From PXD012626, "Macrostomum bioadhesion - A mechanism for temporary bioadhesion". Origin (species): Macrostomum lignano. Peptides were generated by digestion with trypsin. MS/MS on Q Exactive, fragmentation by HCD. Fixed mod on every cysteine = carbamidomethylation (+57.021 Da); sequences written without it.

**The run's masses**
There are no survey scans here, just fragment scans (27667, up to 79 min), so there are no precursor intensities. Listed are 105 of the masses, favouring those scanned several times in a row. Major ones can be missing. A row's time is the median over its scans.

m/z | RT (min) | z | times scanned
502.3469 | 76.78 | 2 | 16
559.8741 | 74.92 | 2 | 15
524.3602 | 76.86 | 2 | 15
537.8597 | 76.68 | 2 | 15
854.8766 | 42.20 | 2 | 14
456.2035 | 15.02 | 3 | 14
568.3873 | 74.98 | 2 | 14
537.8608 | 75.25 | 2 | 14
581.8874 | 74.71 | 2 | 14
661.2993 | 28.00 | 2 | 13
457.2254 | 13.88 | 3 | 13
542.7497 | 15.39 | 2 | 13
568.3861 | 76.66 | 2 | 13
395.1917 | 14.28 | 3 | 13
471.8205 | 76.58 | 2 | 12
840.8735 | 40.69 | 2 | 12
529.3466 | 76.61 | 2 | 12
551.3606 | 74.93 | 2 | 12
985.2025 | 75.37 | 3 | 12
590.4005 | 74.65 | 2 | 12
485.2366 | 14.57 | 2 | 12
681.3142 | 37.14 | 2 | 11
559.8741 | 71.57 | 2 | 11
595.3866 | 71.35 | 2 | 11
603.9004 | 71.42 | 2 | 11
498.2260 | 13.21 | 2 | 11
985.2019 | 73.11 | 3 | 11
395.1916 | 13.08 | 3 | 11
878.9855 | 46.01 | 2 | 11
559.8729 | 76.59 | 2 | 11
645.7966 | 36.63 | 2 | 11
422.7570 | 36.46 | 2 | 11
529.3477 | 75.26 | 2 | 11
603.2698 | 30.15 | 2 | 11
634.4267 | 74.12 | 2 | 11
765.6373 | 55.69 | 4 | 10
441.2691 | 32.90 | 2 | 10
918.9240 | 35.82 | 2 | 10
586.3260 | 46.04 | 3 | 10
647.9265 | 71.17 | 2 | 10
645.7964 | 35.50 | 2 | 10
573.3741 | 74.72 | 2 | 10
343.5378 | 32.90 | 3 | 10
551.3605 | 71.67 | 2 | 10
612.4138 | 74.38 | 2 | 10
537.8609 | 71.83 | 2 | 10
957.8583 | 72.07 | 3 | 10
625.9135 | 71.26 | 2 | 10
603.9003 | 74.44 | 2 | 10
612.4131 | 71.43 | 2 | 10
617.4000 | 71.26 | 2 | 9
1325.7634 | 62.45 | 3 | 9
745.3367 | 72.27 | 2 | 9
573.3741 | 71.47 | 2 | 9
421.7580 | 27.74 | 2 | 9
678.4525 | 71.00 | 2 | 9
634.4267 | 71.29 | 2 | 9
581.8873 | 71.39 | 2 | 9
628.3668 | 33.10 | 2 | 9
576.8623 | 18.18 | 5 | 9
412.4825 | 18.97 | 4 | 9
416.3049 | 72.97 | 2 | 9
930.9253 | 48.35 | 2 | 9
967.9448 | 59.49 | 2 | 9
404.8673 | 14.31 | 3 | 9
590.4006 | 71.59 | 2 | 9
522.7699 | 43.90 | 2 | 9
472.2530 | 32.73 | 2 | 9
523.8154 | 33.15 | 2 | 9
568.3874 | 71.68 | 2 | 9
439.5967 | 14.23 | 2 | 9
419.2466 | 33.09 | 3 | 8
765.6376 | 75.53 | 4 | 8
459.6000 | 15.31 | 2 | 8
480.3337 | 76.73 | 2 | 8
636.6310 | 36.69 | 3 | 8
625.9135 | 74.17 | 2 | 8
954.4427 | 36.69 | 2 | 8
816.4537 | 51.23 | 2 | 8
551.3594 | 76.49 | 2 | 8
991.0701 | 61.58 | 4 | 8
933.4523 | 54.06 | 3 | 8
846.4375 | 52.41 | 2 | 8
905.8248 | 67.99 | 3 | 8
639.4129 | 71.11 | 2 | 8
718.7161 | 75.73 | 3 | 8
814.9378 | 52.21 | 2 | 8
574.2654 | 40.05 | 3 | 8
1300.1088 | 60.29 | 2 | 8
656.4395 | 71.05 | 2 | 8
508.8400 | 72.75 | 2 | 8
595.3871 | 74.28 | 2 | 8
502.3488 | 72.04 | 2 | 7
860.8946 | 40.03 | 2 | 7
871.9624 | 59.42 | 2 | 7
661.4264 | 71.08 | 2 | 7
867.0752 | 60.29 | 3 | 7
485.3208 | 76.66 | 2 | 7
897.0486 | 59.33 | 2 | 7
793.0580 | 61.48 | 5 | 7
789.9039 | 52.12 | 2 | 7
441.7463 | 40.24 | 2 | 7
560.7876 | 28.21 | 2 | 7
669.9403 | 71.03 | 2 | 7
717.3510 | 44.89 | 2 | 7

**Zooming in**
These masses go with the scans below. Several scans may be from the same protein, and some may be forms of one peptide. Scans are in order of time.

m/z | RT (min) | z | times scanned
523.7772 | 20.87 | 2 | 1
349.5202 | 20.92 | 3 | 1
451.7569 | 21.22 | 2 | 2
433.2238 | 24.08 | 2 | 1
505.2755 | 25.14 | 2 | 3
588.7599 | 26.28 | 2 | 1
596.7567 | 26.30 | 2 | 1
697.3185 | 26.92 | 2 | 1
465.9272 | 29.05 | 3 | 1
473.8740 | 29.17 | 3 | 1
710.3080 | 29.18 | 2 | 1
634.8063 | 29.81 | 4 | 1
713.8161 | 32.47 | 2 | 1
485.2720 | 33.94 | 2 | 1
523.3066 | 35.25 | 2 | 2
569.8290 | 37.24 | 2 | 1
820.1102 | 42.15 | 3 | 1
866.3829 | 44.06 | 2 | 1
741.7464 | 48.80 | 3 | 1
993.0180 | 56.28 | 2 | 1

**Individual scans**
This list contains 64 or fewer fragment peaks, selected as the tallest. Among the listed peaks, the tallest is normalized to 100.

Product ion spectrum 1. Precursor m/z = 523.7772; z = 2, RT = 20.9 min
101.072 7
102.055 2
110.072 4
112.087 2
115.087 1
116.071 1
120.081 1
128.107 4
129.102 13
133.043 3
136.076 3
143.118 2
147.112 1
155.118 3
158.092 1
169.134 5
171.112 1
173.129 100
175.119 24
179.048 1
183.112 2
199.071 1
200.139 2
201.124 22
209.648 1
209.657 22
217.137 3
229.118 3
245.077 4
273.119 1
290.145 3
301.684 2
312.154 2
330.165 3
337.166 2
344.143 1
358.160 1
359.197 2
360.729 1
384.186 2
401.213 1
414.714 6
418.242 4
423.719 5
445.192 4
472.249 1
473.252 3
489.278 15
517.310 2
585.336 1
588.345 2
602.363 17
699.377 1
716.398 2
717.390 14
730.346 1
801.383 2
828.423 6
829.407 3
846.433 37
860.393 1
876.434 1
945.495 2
Sequence: TVEDIAKDR
Probability: 99%
Peak annotations: 102.055 [E immonium] | 112.087 [R-NH3 immonium] | 158.092 [y1-NH3] | 173.129 [a2] | 175.119 [y1] | 183.112 [b2-H2O] | 200.139 [int AK] | 201.124 [b2] | 229.118 [int VE] | 245.077 [int ED] | 273.119 [y2-NH3] | 290.145 [y2] | 301.684 [y5(2+)] | 312.154 [b3-H2O] | 330.165 [b3] | 344.143 [int VED] | 358.160 [int EDI] | 359.197 [y6(2+)] | 401.213 [y3-NH3] | 414.714 [y7-H2O(2+)] | 418.242 [y3] | 423.719 [y7(2+)] | 445.192 [b4] | 472.249 [y4-NH3] | 473.252 [y8(2+)] | 489.278 [y4] | 585.336 [y5-NH3] | 602.363 [y5] | 699.377 [y6-H2O] | 717.390 [y6] | 828.423 [y7-H2O] | 829.407 [y7-NH3] | 846.433 [y7] | 945.495 [y8]

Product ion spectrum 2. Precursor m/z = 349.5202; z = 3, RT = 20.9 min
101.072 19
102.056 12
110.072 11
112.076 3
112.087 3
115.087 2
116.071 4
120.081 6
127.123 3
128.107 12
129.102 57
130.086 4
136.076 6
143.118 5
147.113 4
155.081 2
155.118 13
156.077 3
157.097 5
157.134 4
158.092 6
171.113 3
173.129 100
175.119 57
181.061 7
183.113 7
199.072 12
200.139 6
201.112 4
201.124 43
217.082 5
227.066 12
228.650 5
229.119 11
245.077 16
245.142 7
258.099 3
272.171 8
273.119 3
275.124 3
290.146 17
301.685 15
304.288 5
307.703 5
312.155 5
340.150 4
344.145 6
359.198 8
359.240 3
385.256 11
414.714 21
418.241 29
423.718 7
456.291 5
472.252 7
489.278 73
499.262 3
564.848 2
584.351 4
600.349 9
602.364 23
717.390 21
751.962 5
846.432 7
The same neutral mass as scan 1, in a different charge state and at about the same time. Shared peaks include scan 1's y3, y4, y5, y5(2+), y6, y6(2+), y7 and y7(2+).
Sequence: TVEDIAKDR
Probability: 99%
Peak annotations: 102.056 [E immonium] | 112.087 [R-NH3 immonium] | 158.092 [y1-NH3] | 173.129 [a2] | 175.119 [y1] | 183.113 [b2-H2O] | 200.139 [int AK] | 201.112 [y3-NH3(2+)] | 201.124 [b2] | 217.082 [int ED-CO] | 227.066 [int ED-H2O] | 229.119 [int VE] | 245.077 [int ED] | 245.142 [y4(2+)] | 273.119 [y2-NH3] | 290.146 [y2] | 301.685 [y5(2+)] | 312.155 [b3-H2O] | 344.145 [int VED] | 359.198 [y6(2+)] | 414.714 [y7-H2O(2+)] | 418.241 [y3] | 423.718 [y7(2+)] | 472.252 [y4-NH3] | 489.278 [y4] | 584.351 [y5-H2O] | 602.364 [y5] | 717.390 [y6] | 846.432 [y7]

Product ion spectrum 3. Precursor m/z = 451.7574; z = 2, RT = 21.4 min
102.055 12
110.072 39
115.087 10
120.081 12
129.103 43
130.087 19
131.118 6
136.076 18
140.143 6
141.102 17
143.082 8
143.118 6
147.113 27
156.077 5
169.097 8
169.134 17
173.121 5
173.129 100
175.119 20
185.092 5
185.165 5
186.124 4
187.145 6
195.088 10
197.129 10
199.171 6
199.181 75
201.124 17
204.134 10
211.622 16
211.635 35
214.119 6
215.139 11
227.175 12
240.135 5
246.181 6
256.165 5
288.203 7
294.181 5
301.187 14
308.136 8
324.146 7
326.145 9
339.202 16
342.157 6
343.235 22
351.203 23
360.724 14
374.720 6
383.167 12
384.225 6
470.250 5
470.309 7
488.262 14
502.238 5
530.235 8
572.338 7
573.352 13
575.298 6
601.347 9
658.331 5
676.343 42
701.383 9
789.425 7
Sequence: IITSHGFK
Probability: 99%
Peak annotations: 110.072 [H immonium] | 120.081 [F immonium] | 129.103 [y1-H2O] | 130.087 [y1-NH3] | 147.113 [y1] | 199.181 [a2] | 227.175 [b2] | 294.181 [y2] | 308.136 [int TSH-H2O] | 326.145 [int TSH] | 342.157 [int HGF] | 351.203 [y3] | 383.167 [int TSHG] | 470.250 [y4-H2O] | 488.262 [y4] | 575.298 [y5] | 658.331 [y6-H2O] | 676.343 [y6] | 789.425 [y7]

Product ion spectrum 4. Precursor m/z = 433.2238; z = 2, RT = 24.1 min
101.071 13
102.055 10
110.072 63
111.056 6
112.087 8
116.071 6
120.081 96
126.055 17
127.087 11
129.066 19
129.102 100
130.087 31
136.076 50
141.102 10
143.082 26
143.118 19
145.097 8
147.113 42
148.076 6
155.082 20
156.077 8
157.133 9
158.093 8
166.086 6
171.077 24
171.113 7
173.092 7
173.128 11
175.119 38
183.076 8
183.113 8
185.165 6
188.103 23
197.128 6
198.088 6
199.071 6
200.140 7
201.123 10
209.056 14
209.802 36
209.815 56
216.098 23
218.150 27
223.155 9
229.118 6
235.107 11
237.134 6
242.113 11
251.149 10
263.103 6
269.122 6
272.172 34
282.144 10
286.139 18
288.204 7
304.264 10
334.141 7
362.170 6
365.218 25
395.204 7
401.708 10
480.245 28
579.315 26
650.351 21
Sequence: NTAVDFAK
Probability: 99%
Peak annotations: 120.081 [F immonium] | 129.102 [y1-H2O] | 130.087 [y1-NH3] | 147.113 [y1] | 188.103 [a2] | 198.088 [b2-H2O] | 199.071 [b2-NH3] | 200.140 [y2-H2O] | 201.123 [y2-NH3] | 216.098 [b2] | 218.150 [y2] | 269.122 [b3-H2O] | 286.139 [int AVD] | 334.141 [int DFA] | 362.170 [int VDF] | 365.218 [y3] | 480.245 [y4] | 579.315 [y5] | 650.351 [y6]

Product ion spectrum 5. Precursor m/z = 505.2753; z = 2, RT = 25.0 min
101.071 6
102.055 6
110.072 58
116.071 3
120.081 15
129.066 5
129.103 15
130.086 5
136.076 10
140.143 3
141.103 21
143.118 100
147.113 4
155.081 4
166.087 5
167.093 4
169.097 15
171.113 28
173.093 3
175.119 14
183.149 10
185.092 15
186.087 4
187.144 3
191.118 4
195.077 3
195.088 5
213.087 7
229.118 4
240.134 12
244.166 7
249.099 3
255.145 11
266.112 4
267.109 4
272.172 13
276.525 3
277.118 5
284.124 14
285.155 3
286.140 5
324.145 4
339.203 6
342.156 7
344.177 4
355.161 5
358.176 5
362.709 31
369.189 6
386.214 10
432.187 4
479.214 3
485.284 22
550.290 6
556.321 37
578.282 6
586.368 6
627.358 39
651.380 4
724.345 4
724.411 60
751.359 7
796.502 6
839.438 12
Sequence: GIDPAAVNPR
Probability: 99%
Peak annotations: 141.103 [int PA-CO] | 143.118 [a2] | 169.097 [int PA] | 171.113 [b2] | 175.119 [y1] | 185.092 [int DP-CO] | 213.087 [int DP] | 229.118 [int ID] | 240.134 [int PAA] | 255.145 [y2-NH3] | 272.172 [y2] | 284.124 [int DPA] | 285.155 [int AVN] | 286.140 [b3] | 339.203 [int PAAV] | 355.161 [int DPAA] | 362.709 [y7(2+)] | 369.189 [y3-NH3] | 386.214 [y3] | 485.284 [y4] | 556.321 [y5] | 627.358 [y6] | 724.411 [y7] | 839.438 [y8]

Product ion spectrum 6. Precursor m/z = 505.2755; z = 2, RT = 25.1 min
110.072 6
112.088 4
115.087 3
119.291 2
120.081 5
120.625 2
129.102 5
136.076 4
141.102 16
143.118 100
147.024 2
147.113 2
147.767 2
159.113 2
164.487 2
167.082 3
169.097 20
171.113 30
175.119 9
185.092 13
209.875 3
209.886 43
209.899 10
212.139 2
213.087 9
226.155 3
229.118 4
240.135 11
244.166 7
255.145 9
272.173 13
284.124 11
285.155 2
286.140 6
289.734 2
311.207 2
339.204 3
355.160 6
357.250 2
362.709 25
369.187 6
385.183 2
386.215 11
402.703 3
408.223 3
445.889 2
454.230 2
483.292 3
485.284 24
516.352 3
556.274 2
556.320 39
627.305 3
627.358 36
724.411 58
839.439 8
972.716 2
Same precursor as scan 5 and at about the same time. Recurring here: scan 5's y2, y3, y4, y5, y6, y7, y7(2+) and y8.
Sequence: GIDPAAVNPR
Probability: 99%
Peak annotations: 112.088 [R-NH3 immonium] | 141.102 [int PA-CO] | 143.118 [a2] | 169.097 [int PA] | 171.113 [b2] | 175.119 [y1] | 185.092 [int DP-CO] | 213.087 [int DP] | 229.118 [int ID] | 240.135 [int PAA] | 255.145 [y2-NH3] | 272.173 [y2] | 284.124 [int DPA] | 285.155 [int AVN] | 286.140 [b3] | 339.204 [int PAAV] | 355.160 [int DPAA] | 362.709 [y7(2+)] | 369.187 [y3-NH3] | 386.215 [y3] | 454.230 [b5] | 485.284 [y4] | 556.320 [y5] | 627.358 [y6] | 724.411 [y7] | 839.439 [y8]

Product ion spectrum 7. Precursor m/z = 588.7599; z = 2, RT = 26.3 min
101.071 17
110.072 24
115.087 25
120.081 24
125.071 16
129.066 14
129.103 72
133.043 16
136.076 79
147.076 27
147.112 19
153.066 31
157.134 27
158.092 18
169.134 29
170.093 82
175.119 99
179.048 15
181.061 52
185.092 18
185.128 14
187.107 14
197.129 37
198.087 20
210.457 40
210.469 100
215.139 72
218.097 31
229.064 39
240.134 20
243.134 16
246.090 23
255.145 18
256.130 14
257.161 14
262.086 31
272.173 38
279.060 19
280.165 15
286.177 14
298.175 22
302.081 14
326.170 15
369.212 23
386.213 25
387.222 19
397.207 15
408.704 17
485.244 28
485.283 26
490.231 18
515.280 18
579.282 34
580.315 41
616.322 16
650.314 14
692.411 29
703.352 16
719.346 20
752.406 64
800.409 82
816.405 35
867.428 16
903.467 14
Sequence: NM(ox)DPSMVNPR
Probability: 60%
Could also be: NMDPSM(ox)VNPR [35%]
Peak annotations (top candidate): 158.092 [y1-NH3] | 175.119 [y1] | 198.087 [b2-CH4SO] | 255.145 [y2-NH3] | 262.086 [b2] | 272.173 [y2] | 386.213 [y3] | 485.283 [y4] | 616.322 [y5] | 703.352 [y6] | 800.409 [y7]

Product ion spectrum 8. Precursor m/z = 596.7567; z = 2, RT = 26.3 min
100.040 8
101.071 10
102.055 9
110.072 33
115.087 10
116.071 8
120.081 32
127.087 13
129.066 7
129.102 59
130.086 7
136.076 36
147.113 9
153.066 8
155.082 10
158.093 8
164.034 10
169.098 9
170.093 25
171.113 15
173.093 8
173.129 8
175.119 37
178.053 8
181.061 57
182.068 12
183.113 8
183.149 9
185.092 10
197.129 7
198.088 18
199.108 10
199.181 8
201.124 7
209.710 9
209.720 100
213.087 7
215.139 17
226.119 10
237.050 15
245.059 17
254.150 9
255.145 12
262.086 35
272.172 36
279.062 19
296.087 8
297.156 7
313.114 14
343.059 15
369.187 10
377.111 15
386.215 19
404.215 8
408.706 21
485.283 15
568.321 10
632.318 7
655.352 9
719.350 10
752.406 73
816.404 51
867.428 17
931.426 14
Sequence: NM(ox)DPSM(ox)VNPR
Probability: 99%
Peak annotations: 158.093 [y1-NH3] | 175.119 [y1] | 198.088 [b2-CH4SO] | 245.059 [b2-NH3] | 255.145 [y2-NH3] | 262.086 [b2] | 272.172 [y2] | 313.114 [b3-CH4SO] | 369.187 [y3-NH3] | 377.111 [b3] | 386.215 [y3] | 408.706 [y7(2+)] | 485.283 [y4] | 568.321 [y5-CH4SO] | 632.318 [y5] | 655.352 [y6-CH4SO] | 719.350 [y6] | 752.406 [y7-CH4SO] | 816.404 [y7] | 867.428 [y8-CH4SO] | 931.426 [y8]

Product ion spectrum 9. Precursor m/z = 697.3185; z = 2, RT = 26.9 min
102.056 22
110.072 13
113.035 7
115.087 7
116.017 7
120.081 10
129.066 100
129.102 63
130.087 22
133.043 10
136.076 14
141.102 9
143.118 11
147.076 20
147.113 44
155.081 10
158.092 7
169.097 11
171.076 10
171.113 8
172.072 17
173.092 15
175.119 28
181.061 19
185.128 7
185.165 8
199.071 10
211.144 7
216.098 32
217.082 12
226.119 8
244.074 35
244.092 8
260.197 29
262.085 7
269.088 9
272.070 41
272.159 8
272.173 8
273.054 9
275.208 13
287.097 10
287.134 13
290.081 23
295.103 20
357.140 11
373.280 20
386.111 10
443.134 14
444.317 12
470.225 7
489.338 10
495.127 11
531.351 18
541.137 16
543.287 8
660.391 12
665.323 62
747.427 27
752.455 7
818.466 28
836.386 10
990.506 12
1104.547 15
Sequence: ECNGDASESALLK
Probability: 99%
Peak annotations: 102.056 [a1] | 129.102 [y1-H2O] | 130.087 [y1-NH3] | 133.043 [C(cam) immonium] | 147.113 [y1] | 244.092 [int GDA] | 260.197 [y2] | 262.085 [a2] | 272.070 [b2-H2O] | 272.159 [int SAL] | 287.097 [int NGD] | 290.081 [b2] | 373.280 [y3] | 386.111 [b3-H2O] | 443.134 [b4-H2O] | 444.317 [y4] | 531.351 [y5] | 660.391 [y6] | 747.427 [y7] | 818.466 [y8] | 990.506 [y10] | 1104.547 [y11]

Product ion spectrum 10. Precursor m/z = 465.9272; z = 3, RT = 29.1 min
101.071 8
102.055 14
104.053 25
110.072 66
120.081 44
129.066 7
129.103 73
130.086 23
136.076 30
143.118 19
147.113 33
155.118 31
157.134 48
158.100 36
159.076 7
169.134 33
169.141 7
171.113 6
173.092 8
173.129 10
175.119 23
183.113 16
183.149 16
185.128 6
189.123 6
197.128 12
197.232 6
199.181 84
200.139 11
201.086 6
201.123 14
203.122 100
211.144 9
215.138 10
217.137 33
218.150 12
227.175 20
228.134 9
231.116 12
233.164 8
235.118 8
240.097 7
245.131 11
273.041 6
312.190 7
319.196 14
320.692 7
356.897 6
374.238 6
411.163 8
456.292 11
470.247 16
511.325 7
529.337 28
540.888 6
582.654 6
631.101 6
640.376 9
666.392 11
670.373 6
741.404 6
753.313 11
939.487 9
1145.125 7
Sequence: IIMVTGDHPITAK
Probability: 99%
Peak annotations: 104.053 [M immonium] | 110.072 [H immonium] | 129.103 [y1-H2O] | 130.086 [y1-NH3] | 147.113 [y1] | 199.181 [a2] | 200.139 [y2-H2O] | 201.123 [y2-NH3] | 218.150 [y2] | 227.175 [b2] | 312.190 [int PIT] | 319.196 [y3] | 411.163 [int TGDH] | 470.247 [y9(2+)] | 511.325 [y5-H2O] | 529.337 [y5] | 666.392 [y6] | 939.487 [y9]

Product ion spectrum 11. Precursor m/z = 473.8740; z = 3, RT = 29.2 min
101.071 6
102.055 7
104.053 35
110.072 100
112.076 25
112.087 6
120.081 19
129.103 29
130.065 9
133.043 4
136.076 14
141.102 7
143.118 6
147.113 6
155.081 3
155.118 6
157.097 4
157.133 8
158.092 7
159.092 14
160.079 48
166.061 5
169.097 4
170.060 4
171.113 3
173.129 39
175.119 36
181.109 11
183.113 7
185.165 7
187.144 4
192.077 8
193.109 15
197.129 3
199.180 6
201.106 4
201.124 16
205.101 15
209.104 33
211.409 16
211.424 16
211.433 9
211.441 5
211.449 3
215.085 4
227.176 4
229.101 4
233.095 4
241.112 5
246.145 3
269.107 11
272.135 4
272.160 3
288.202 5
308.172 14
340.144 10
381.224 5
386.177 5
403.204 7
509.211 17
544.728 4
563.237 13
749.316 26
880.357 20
Sequence: MTVAHMWCNNR
Probability: 99%
Peak annotations: 104.053 [M immonium] | 110.072 [H immonium] | 112.087 [R-NH3 immonium] | 133.043 [C(cam) immonium] | 158.092 [y1-NH3] | 159.092 [W immonium] | 175.119 [y1] | 205.101 [a2] | 215.085 [b2-H2O] | 233.095 [b2] | 272.135 [y2-NH3] | 272.160 [int TVA] | 308.172 [int VAH] | 340.144 [int AHM] | 386.177 [y3-NH3] | 403.204 [b4] | 509.211 [b8(2+)] | 544.728 [y8(2+)] | 563.237 [y4] | 749.316 [y5] | 880.357 [y6]

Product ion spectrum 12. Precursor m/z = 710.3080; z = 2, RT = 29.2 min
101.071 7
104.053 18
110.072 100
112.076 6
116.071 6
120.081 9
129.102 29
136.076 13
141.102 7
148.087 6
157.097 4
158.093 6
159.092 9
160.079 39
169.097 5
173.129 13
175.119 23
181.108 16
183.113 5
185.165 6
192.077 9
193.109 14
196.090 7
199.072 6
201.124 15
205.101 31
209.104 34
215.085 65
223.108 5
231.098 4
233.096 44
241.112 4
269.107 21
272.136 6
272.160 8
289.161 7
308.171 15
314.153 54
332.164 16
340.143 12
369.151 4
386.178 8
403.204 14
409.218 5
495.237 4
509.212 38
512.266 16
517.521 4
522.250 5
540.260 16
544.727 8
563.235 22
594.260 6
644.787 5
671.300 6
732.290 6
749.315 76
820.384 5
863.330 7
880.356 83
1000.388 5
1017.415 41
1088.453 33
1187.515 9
The same neutral mass as scan 11, at another charge and at about the same time. Recurring here: that scan's b2, b4, b8(2+), y1, y4, y5, y6 and y8(2+).
Sequence: MTVAHMWCNNR
Probability: 99%
Peak annotations: 104.053 [M immonium] | 110.072 [H immonium] | 158.093 [y1-NH3] | 159.092 [W immonium] | 173.129 [int TV-CO] | 175.119 [y1] | 181.108 [int AH-CO] | 183.113 [int TV-H2O] | 201.124 [int TV] | 205.101 [a2] | 209.104 [int AH] | 215.085 [b2-H2O] | 233.096 [b2] | 241.112 [int HM-CO] | 269.107 [int HM] | 272.136 [y2-NH3] | 272.160 [int TVA] | 289.161 [y2] | 308.171 [int VAH] | 314.153 [b3-H2O] | 332.164 [b3] | 340.143 [int AHM] | 386.178 [y3-NH3] | 403.204 [b4] | 409.218 [int TVAH] | 509.212 [b8(2+)] | 512.266 [a5] | 522.250 [b5-H2O] | 540.260 [b5] | 544.727 [y8(2+)] | 563.235 [y4] | 594.260 [y9(2+)] | 644.787 [y10(2+)] | 671.300 [b6] | 732.290 [y5-NH3] | 749.315 [y5] | 863.330 [y6-NH3] | 880.356 [y6] | 1000.388 [y7-NH3] | 1017.415 [b8] | 1088.453 [y8] | 1187.515 [y9]

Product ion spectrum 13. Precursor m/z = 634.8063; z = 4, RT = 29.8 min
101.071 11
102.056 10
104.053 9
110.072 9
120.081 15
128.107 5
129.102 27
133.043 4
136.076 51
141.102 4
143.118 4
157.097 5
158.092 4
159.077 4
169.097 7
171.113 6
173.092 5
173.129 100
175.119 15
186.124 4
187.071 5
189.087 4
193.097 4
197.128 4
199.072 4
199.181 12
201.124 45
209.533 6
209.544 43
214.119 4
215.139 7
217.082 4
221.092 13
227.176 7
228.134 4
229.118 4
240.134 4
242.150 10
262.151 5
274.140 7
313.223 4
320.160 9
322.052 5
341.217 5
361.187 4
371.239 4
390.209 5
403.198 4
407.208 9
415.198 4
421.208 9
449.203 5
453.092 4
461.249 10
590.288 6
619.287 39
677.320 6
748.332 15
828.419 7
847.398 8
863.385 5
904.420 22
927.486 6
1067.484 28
Sequence: IITSHGFKVDNSCLTGESEAQSR
Probability: 90%
Peak annotations: 101.071 [Q immonium] | 102.056 [E immonium] | 110.072 [H immonium] | 120.081 [F immonium] | 133.043 [C(cam) immonium] | 158.092 [y1-NH3] | 175.119 [y1] | 199.181 [a2] | 227.176 [b2] | 262.151 [y2] | 390.209 [y3] | 461.249 [y4] | 590.288 [y5] | 677.320 [y6] | 828.419 [b15-H2O(2+)] | 863.385 [y8]

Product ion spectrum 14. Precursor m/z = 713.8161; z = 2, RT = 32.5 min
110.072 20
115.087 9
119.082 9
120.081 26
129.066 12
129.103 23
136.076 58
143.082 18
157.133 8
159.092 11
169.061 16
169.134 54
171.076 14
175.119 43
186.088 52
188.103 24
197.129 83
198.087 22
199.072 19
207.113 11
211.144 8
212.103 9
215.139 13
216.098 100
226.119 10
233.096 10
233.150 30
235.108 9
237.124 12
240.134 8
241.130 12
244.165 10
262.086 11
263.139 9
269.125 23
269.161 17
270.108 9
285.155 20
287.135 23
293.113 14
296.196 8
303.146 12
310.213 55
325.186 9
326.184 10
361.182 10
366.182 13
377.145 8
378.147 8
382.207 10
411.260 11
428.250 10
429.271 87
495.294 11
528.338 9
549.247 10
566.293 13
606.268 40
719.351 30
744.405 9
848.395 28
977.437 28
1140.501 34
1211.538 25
Sequence: NTAYEELGGMGER
Probability: 99%
Peak annotations: 136.076 [Y immonium] | 175.119 [y1] | 188.103 [a2] | 198.087 [b2-H2O] | 199.072 [b2-NH3] | 216.098 [b2] | 269.125 [b3-H2O] | 270.108 [b3-NH3] | 287.135 [b3] | 361.182 [y3] | 549.247 [y5] | 606.268 [y6] | 719.351 [y7] | 848.395 [y8] | 977.437 [y9] | 1140.501 [y10] | 1211.538 [y11]

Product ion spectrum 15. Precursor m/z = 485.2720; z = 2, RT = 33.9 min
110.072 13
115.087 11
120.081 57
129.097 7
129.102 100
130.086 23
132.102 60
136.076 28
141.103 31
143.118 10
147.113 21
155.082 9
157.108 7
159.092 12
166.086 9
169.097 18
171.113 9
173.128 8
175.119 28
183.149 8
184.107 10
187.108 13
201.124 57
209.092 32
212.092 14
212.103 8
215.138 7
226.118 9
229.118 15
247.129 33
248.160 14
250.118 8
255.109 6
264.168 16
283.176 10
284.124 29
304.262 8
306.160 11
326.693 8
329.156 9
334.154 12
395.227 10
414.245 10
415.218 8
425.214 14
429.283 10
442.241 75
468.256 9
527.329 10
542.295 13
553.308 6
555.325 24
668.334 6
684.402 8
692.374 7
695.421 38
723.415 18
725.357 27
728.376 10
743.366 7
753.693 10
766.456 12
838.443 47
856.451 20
Sequence: LGDRIPADI
Probability: 99%
Peak annotations: 132.102 [y1] | 143.118 [a2] | 171.113 [b2] | 229.118 [y2-H2O] | 247.129 [y2] | 284.124 [int PAD] | 326.693 [b6(2+)] | 329.156 [int GDR] | 414.245 [a4] | 415.218 [y4] | 425.214 [b4-NH3] | 442.241 [b4] | 527.329 [a5] | 555.325 [b5] | 684.402 [y6] | 695.421 [a7] | 723.415 [b7] | 838.443 [b8] | 856.451 [y8]

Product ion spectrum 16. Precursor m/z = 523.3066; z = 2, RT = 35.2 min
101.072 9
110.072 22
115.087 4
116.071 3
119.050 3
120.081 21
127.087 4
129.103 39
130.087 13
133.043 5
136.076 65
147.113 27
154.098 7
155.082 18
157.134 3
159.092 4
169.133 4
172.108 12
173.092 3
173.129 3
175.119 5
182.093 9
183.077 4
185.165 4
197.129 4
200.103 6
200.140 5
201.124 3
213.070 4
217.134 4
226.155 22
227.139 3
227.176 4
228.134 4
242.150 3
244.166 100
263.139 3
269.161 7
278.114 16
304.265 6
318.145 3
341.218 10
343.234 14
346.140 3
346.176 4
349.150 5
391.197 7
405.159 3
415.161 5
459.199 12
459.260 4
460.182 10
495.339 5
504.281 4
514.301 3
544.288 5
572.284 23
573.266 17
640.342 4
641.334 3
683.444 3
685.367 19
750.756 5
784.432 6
Sequence: QAYNLLVPK
Probability: 99%
Peak annotations: 101.072 [a1] | 129.103 [y1-H2O] | 130.087 [y1-NH3] | 136.076 [Y immonium] | 147.113 [y1] | 169.133 [int VP-CO] | 172.108 [a2] | 182.093 [b2-H2O] | 183.077 [b2-NH3] | 197.129 [int VP] | 200.103 [b2] | 200.140 [int NL-CO] | 226.155 [y2-H2O] | 227.139 [y2-NH3] | 227.176 [int LL] | 228.134 [int NL] | 244.166 [y2] | 278.114 [int YN] | 341.218 [int NLL] | 343.234 [y3] | 346.140 [b3-NH3] | 349.150 [int AYN] | 391.197 [int YNL] | 459.199 [b4-H2O] | 460.182 [b4-NH3] | 504.281 [int YNLL] | 514.301 [precursor-H2O(2+)] | 572.284 [b5-H2O] | 573.266 [b5-NH3] | 683.444 [y6] | 685.367 [b6-H2O] | 784.432 [b7-H2O]

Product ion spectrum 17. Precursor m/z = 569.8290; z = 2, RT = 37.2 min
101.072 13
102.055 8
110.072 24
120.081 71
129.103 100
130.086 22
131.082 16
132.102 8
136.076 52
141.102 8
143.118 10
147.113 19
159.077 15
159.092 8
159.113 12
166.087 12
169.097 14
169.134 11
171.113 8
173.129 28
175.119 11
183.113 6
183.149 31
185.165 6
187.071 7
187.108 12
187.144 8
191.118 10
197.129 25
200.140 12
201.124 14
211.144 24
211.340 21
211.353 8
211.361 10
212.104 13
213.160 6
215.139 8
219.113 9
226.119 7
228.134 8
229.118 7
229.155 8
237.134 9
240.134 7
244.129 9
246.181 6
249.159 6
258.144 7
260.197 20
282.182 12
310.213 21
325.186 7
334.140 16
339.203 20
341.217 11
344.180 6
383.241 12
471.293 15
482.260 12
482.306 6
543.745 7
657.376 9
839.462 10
Sequence: VSLDEIVHVK
Probability: 99%
Peak annotations: 102.055 [E immonium] | 110.072 [H immonium] | 129.103 [y1-H2O] | 130.086 [y1-NH3] | 147.113 [y1] | 159.113 [a2] | 169.097 [b2-H2O] | 187.108 [b2] | 229.155 [y2-NH3] | 246.181 [y2] | 282.182 [b3-H2O] | 383.241 [y3] | 482.306 [y4] | 839.462 [y7]

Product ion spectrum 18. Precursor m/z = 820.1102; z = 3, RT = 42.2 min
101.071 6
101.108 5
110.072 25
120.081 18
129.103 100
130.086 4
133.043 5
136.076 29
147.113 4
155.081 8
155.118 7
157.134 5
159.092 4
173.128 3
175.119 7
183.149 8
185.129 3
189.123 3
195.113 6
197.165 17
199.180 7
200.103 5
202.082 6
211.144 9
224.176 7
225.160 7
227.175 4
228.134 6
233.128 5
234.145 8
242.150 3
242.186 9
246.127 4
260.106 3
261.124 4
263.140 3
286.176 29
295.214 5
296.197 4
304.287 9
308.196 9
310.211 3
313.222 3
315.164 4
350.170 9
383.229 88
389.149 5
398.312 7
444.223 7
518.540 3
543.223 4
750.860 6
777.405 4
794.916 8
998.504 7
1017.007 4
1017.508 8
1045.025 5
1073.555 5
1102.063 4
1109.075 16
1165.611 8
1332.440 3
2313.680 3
Sequence: no reliable match

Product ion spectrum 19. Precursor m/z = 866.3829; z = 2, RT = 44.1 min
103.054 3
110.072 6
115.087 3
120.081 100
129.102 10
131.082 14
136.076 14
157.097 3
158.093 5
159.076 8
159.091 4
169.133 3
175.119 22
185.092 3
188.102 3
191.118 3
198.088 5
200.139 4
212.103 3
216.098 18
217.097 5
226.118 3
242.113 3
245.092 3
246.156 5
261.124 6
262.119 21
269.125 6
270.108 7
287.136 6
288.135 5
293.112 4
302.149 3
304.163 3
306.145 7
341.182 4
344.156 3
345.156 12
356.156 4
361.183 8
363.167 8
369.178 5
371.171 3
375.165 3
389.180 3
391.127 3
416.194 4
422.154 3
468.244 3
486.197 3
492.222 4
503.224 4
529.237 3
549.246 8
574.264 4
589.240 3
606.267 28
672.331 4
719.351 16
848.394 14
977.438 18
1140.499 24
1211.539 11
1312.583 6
Relative to scan 14, the neutral mass is about 305.13 Da heavier. The peaks in common include scan 14's y3, y5, y6, y7, y8, y9, y10 and y11.
Sequence: SAFNTAYEELGGMGER
Probability: 99%
Peak annotations: 120.081 [F immonium] | 131.082 [a2] | 136.076 [Y immonium] | 158.093 [y1-NH3] | 159.076 [b2] | 175.119 [y1] | 188.102 [int NT-CO] | 198.088 [int NT-H2O] | 216.098 [int NT] | 262.119 [int FN] | 287.136 [y2-NH3] | 288.135 [b3-H2O] | 293.112 [int YE] | 304.163 [y2] | 306.145 [b3] | 344.156 [y3-NH3] | 345.156 [int FNT-H2O] | 361.183 [y3] | 363.167 [int FNT] | 422.154 [int YEE] | 492.222 [y4] | 503.224 [b5-H2O] | 549.246 [y5] | 574.264 [b6-H2O] | 589.240 [y6-NH3] | 606.267 [y6] | 719.351 [y7] | 848.394 [y8] | 977.438 [y9] | 1140.499 [y10] | 1211.539 [y11] | 1312.583 [y12]

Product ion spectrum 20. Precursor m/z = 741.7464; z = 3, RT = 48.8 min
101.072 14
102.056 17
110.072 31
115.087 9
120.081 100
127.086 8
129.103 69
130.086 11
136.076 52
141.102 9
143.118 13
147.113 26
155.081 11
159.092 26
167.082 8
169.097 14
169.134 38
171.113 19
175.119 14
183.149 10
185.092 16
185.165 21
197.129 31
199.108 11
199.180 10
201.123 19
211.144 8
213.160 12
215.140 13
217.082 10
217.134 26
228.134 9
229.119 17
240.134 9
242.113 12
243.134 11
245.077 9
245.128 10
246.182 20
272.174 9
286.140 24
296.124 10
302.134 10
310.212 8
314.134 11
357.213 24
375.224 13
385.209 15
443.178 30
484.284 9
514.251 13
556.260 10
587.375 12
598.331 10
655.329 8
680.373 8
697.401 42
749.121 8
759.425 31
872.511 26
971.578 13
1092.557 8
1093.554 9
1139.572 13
Sequence: GGQKLNVPSEELVIGDIVEVK
Probability: 99%
Peak annotations: 101.072 [Q immonium] | 102.056 [E immonium] | 129.103 [y1-H2O] | 130.086 [y1-NH3] | 147.113 [y1] | 246.182 [y2] | 286.140 [int IGD] | 296.124 [int PSE-H2O] | 314.134 [int PSE] | 357.213 [y3-H2O] | 375.224 [y3] | 385.209 [int VIGD] | 443.178 [int PSEE] | 484.284 [b5] | 556.260 [int PSEEL] | 587.375 [y5] | 598.331 [b6] | 655.329 [int PSEELV] | 680.373 [b7-NH3] | 697.401 [b7] | 759.425 [y7] | 872.511 [y8] | 971.578 [y9] | 1139.572 [b11]

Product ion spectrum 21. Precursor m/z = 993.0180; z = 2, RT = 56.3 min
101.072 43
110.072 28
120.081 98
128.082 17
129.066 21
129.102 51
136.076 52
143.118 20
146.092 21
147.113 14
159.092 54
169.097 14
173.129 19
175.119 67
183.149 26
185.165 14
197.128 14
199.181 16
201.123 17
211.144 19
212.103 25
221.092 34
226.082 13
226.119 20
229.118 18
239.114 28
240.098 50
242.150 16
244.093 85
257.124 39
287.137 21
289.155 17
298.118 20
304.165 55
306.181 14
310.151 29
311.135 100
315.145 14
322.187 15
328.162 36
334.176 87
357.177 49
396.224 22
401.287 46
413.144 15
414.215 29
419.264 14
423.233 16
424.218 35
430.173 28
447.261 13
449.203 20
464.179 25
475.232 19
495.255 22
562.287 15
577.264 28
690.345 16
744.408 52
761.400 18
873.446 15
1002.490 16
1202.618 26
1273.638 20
Sequence: QQALASLASIEEPMDLIR
Probability: 99%
Peak annotations: 101.072 [a1] | 175.119 [y1] | 239.114 [b2-H2O] | 240.098 [b2-NH3] | 257.124 [b2] | 310.151 [b3-H2O] | 311.135 [b3-NH3] | 328.162 [b3] | 401.287 [y3] | 423.233 [b4-H2O] | 424.218 [b4-NH3] | 495.255 [b5-NH3] | 744.408 [y6] | 873.446 [y7] | 1002.490 [y8] | 1202.618 [y10] | 1273.638 [y11]

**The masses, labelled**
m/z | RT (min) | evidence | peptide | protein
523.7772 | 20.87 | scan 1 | TVEDIAKDR | Cation_ATPase_N domain-containing protein (A0A1I8IUH4)
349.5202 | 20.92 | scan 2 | TVEDIAKDR | Cation_ATPase_N domain-containing protein (A0A1I8IUH4)
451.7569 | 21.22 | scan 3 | IITSHGFK | Cation_ATPase_N domain-containing protein (A0A1I8IUH4)
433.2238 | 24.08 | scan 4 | NTAVDFAK | WSC domain-containing protein (A0A1I8GCJ0)
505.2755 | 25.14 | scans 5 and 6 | GIDPAAVNPR | a variant or close relative of Cation_ATPase_N domain-containing protein (A0A1I8IUH4)
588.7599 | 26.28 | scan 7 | NM(ox)DPSMVNPR (site uncertain) | Cation_ATPase_N domain-containing protein (A0A1I8IUH4)
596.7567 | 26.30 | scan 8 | NM(ox)DPSM(ox)VNPR | Cation_ATPase_N domain-containing protein (A0A1I8IUH4)
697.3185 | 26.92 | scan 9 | ECNGDASESALLK | Cation_ATPase_N domain-containing protein (A0A1I8IUH4)
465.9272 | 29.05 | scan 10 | IIMVTGDHPITAK | a variant or close relative of Cation_ATPase_N domain-containing protein (A0A1I8IUH4)
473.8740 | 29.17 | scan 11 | MTVAHMWCNNR | Cation_ATPase_N domain-containing protein (A0A1I8IUH4)
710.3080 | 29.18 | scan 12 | MTVAHMWCNNR | Cation_ATPase_N domain-containing protein (A0A1I8IUH4)
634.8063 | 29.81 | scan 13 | IITSHGFKVDNSCLTGESEAQSR | Cation_ATPase_N domain-containing protein (A0A1I8IUH4)
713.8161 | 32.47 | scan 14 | NTAYEELGGMGER | Cation_ATPase_N domain-containing protein (A0A1I8IUH4)
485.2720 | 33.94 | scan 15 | LGDRIPADI | Cation_ATPase_N domain-containing protein (A0A1I8IUH4)
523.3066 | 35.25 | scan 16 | QAYNLLVPK | WSC domain-containing protein (A0A1I8GCJ0)
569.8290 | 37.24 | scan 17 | VSLDEIVHVK | U6 snRNA-associated Sm-like protein LSm3 (A0A1I8G444)
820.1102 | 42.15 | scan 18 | unknown | -
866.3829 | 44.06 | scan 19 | SAFNTAYEELGGMGER | Cation_ATPase_N domain-containing protein (A0A1I8IUH4)
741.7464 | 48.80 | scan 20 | GGQKLNVPSEELVIGDIVEVK | Cation_ATPase_N domain-containing protein (A0A1I8IUH4)
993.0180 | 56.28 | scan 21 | QQALASLASIEEPMDLIR | U6 snRNA-associated Sm-like protein LSm3 (A0A1I8G444)

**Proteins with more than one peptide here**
- Scans 1, 2, 3, 5, 6, 7, 8, 9, 10, 11, 12, 13, 14, 15, 19 and 20: 12 peptides of Cation_ATPase_N domain-containing protein (A0A1I8IUH4) or of its close relatives.
- Scans 4 and 16: 2 peptides of WSC domain-containing protein (A0A1I8GCJ0). These scans cover residues 959-966 and 1039-1047 of its 1084 residues.
- Scans 17 and 21: 2 peptides of U6 snRNA-associated Sm-like protein LSm3 (A0A1I8G444). These scans cover residues 75-102 of its 174 residues.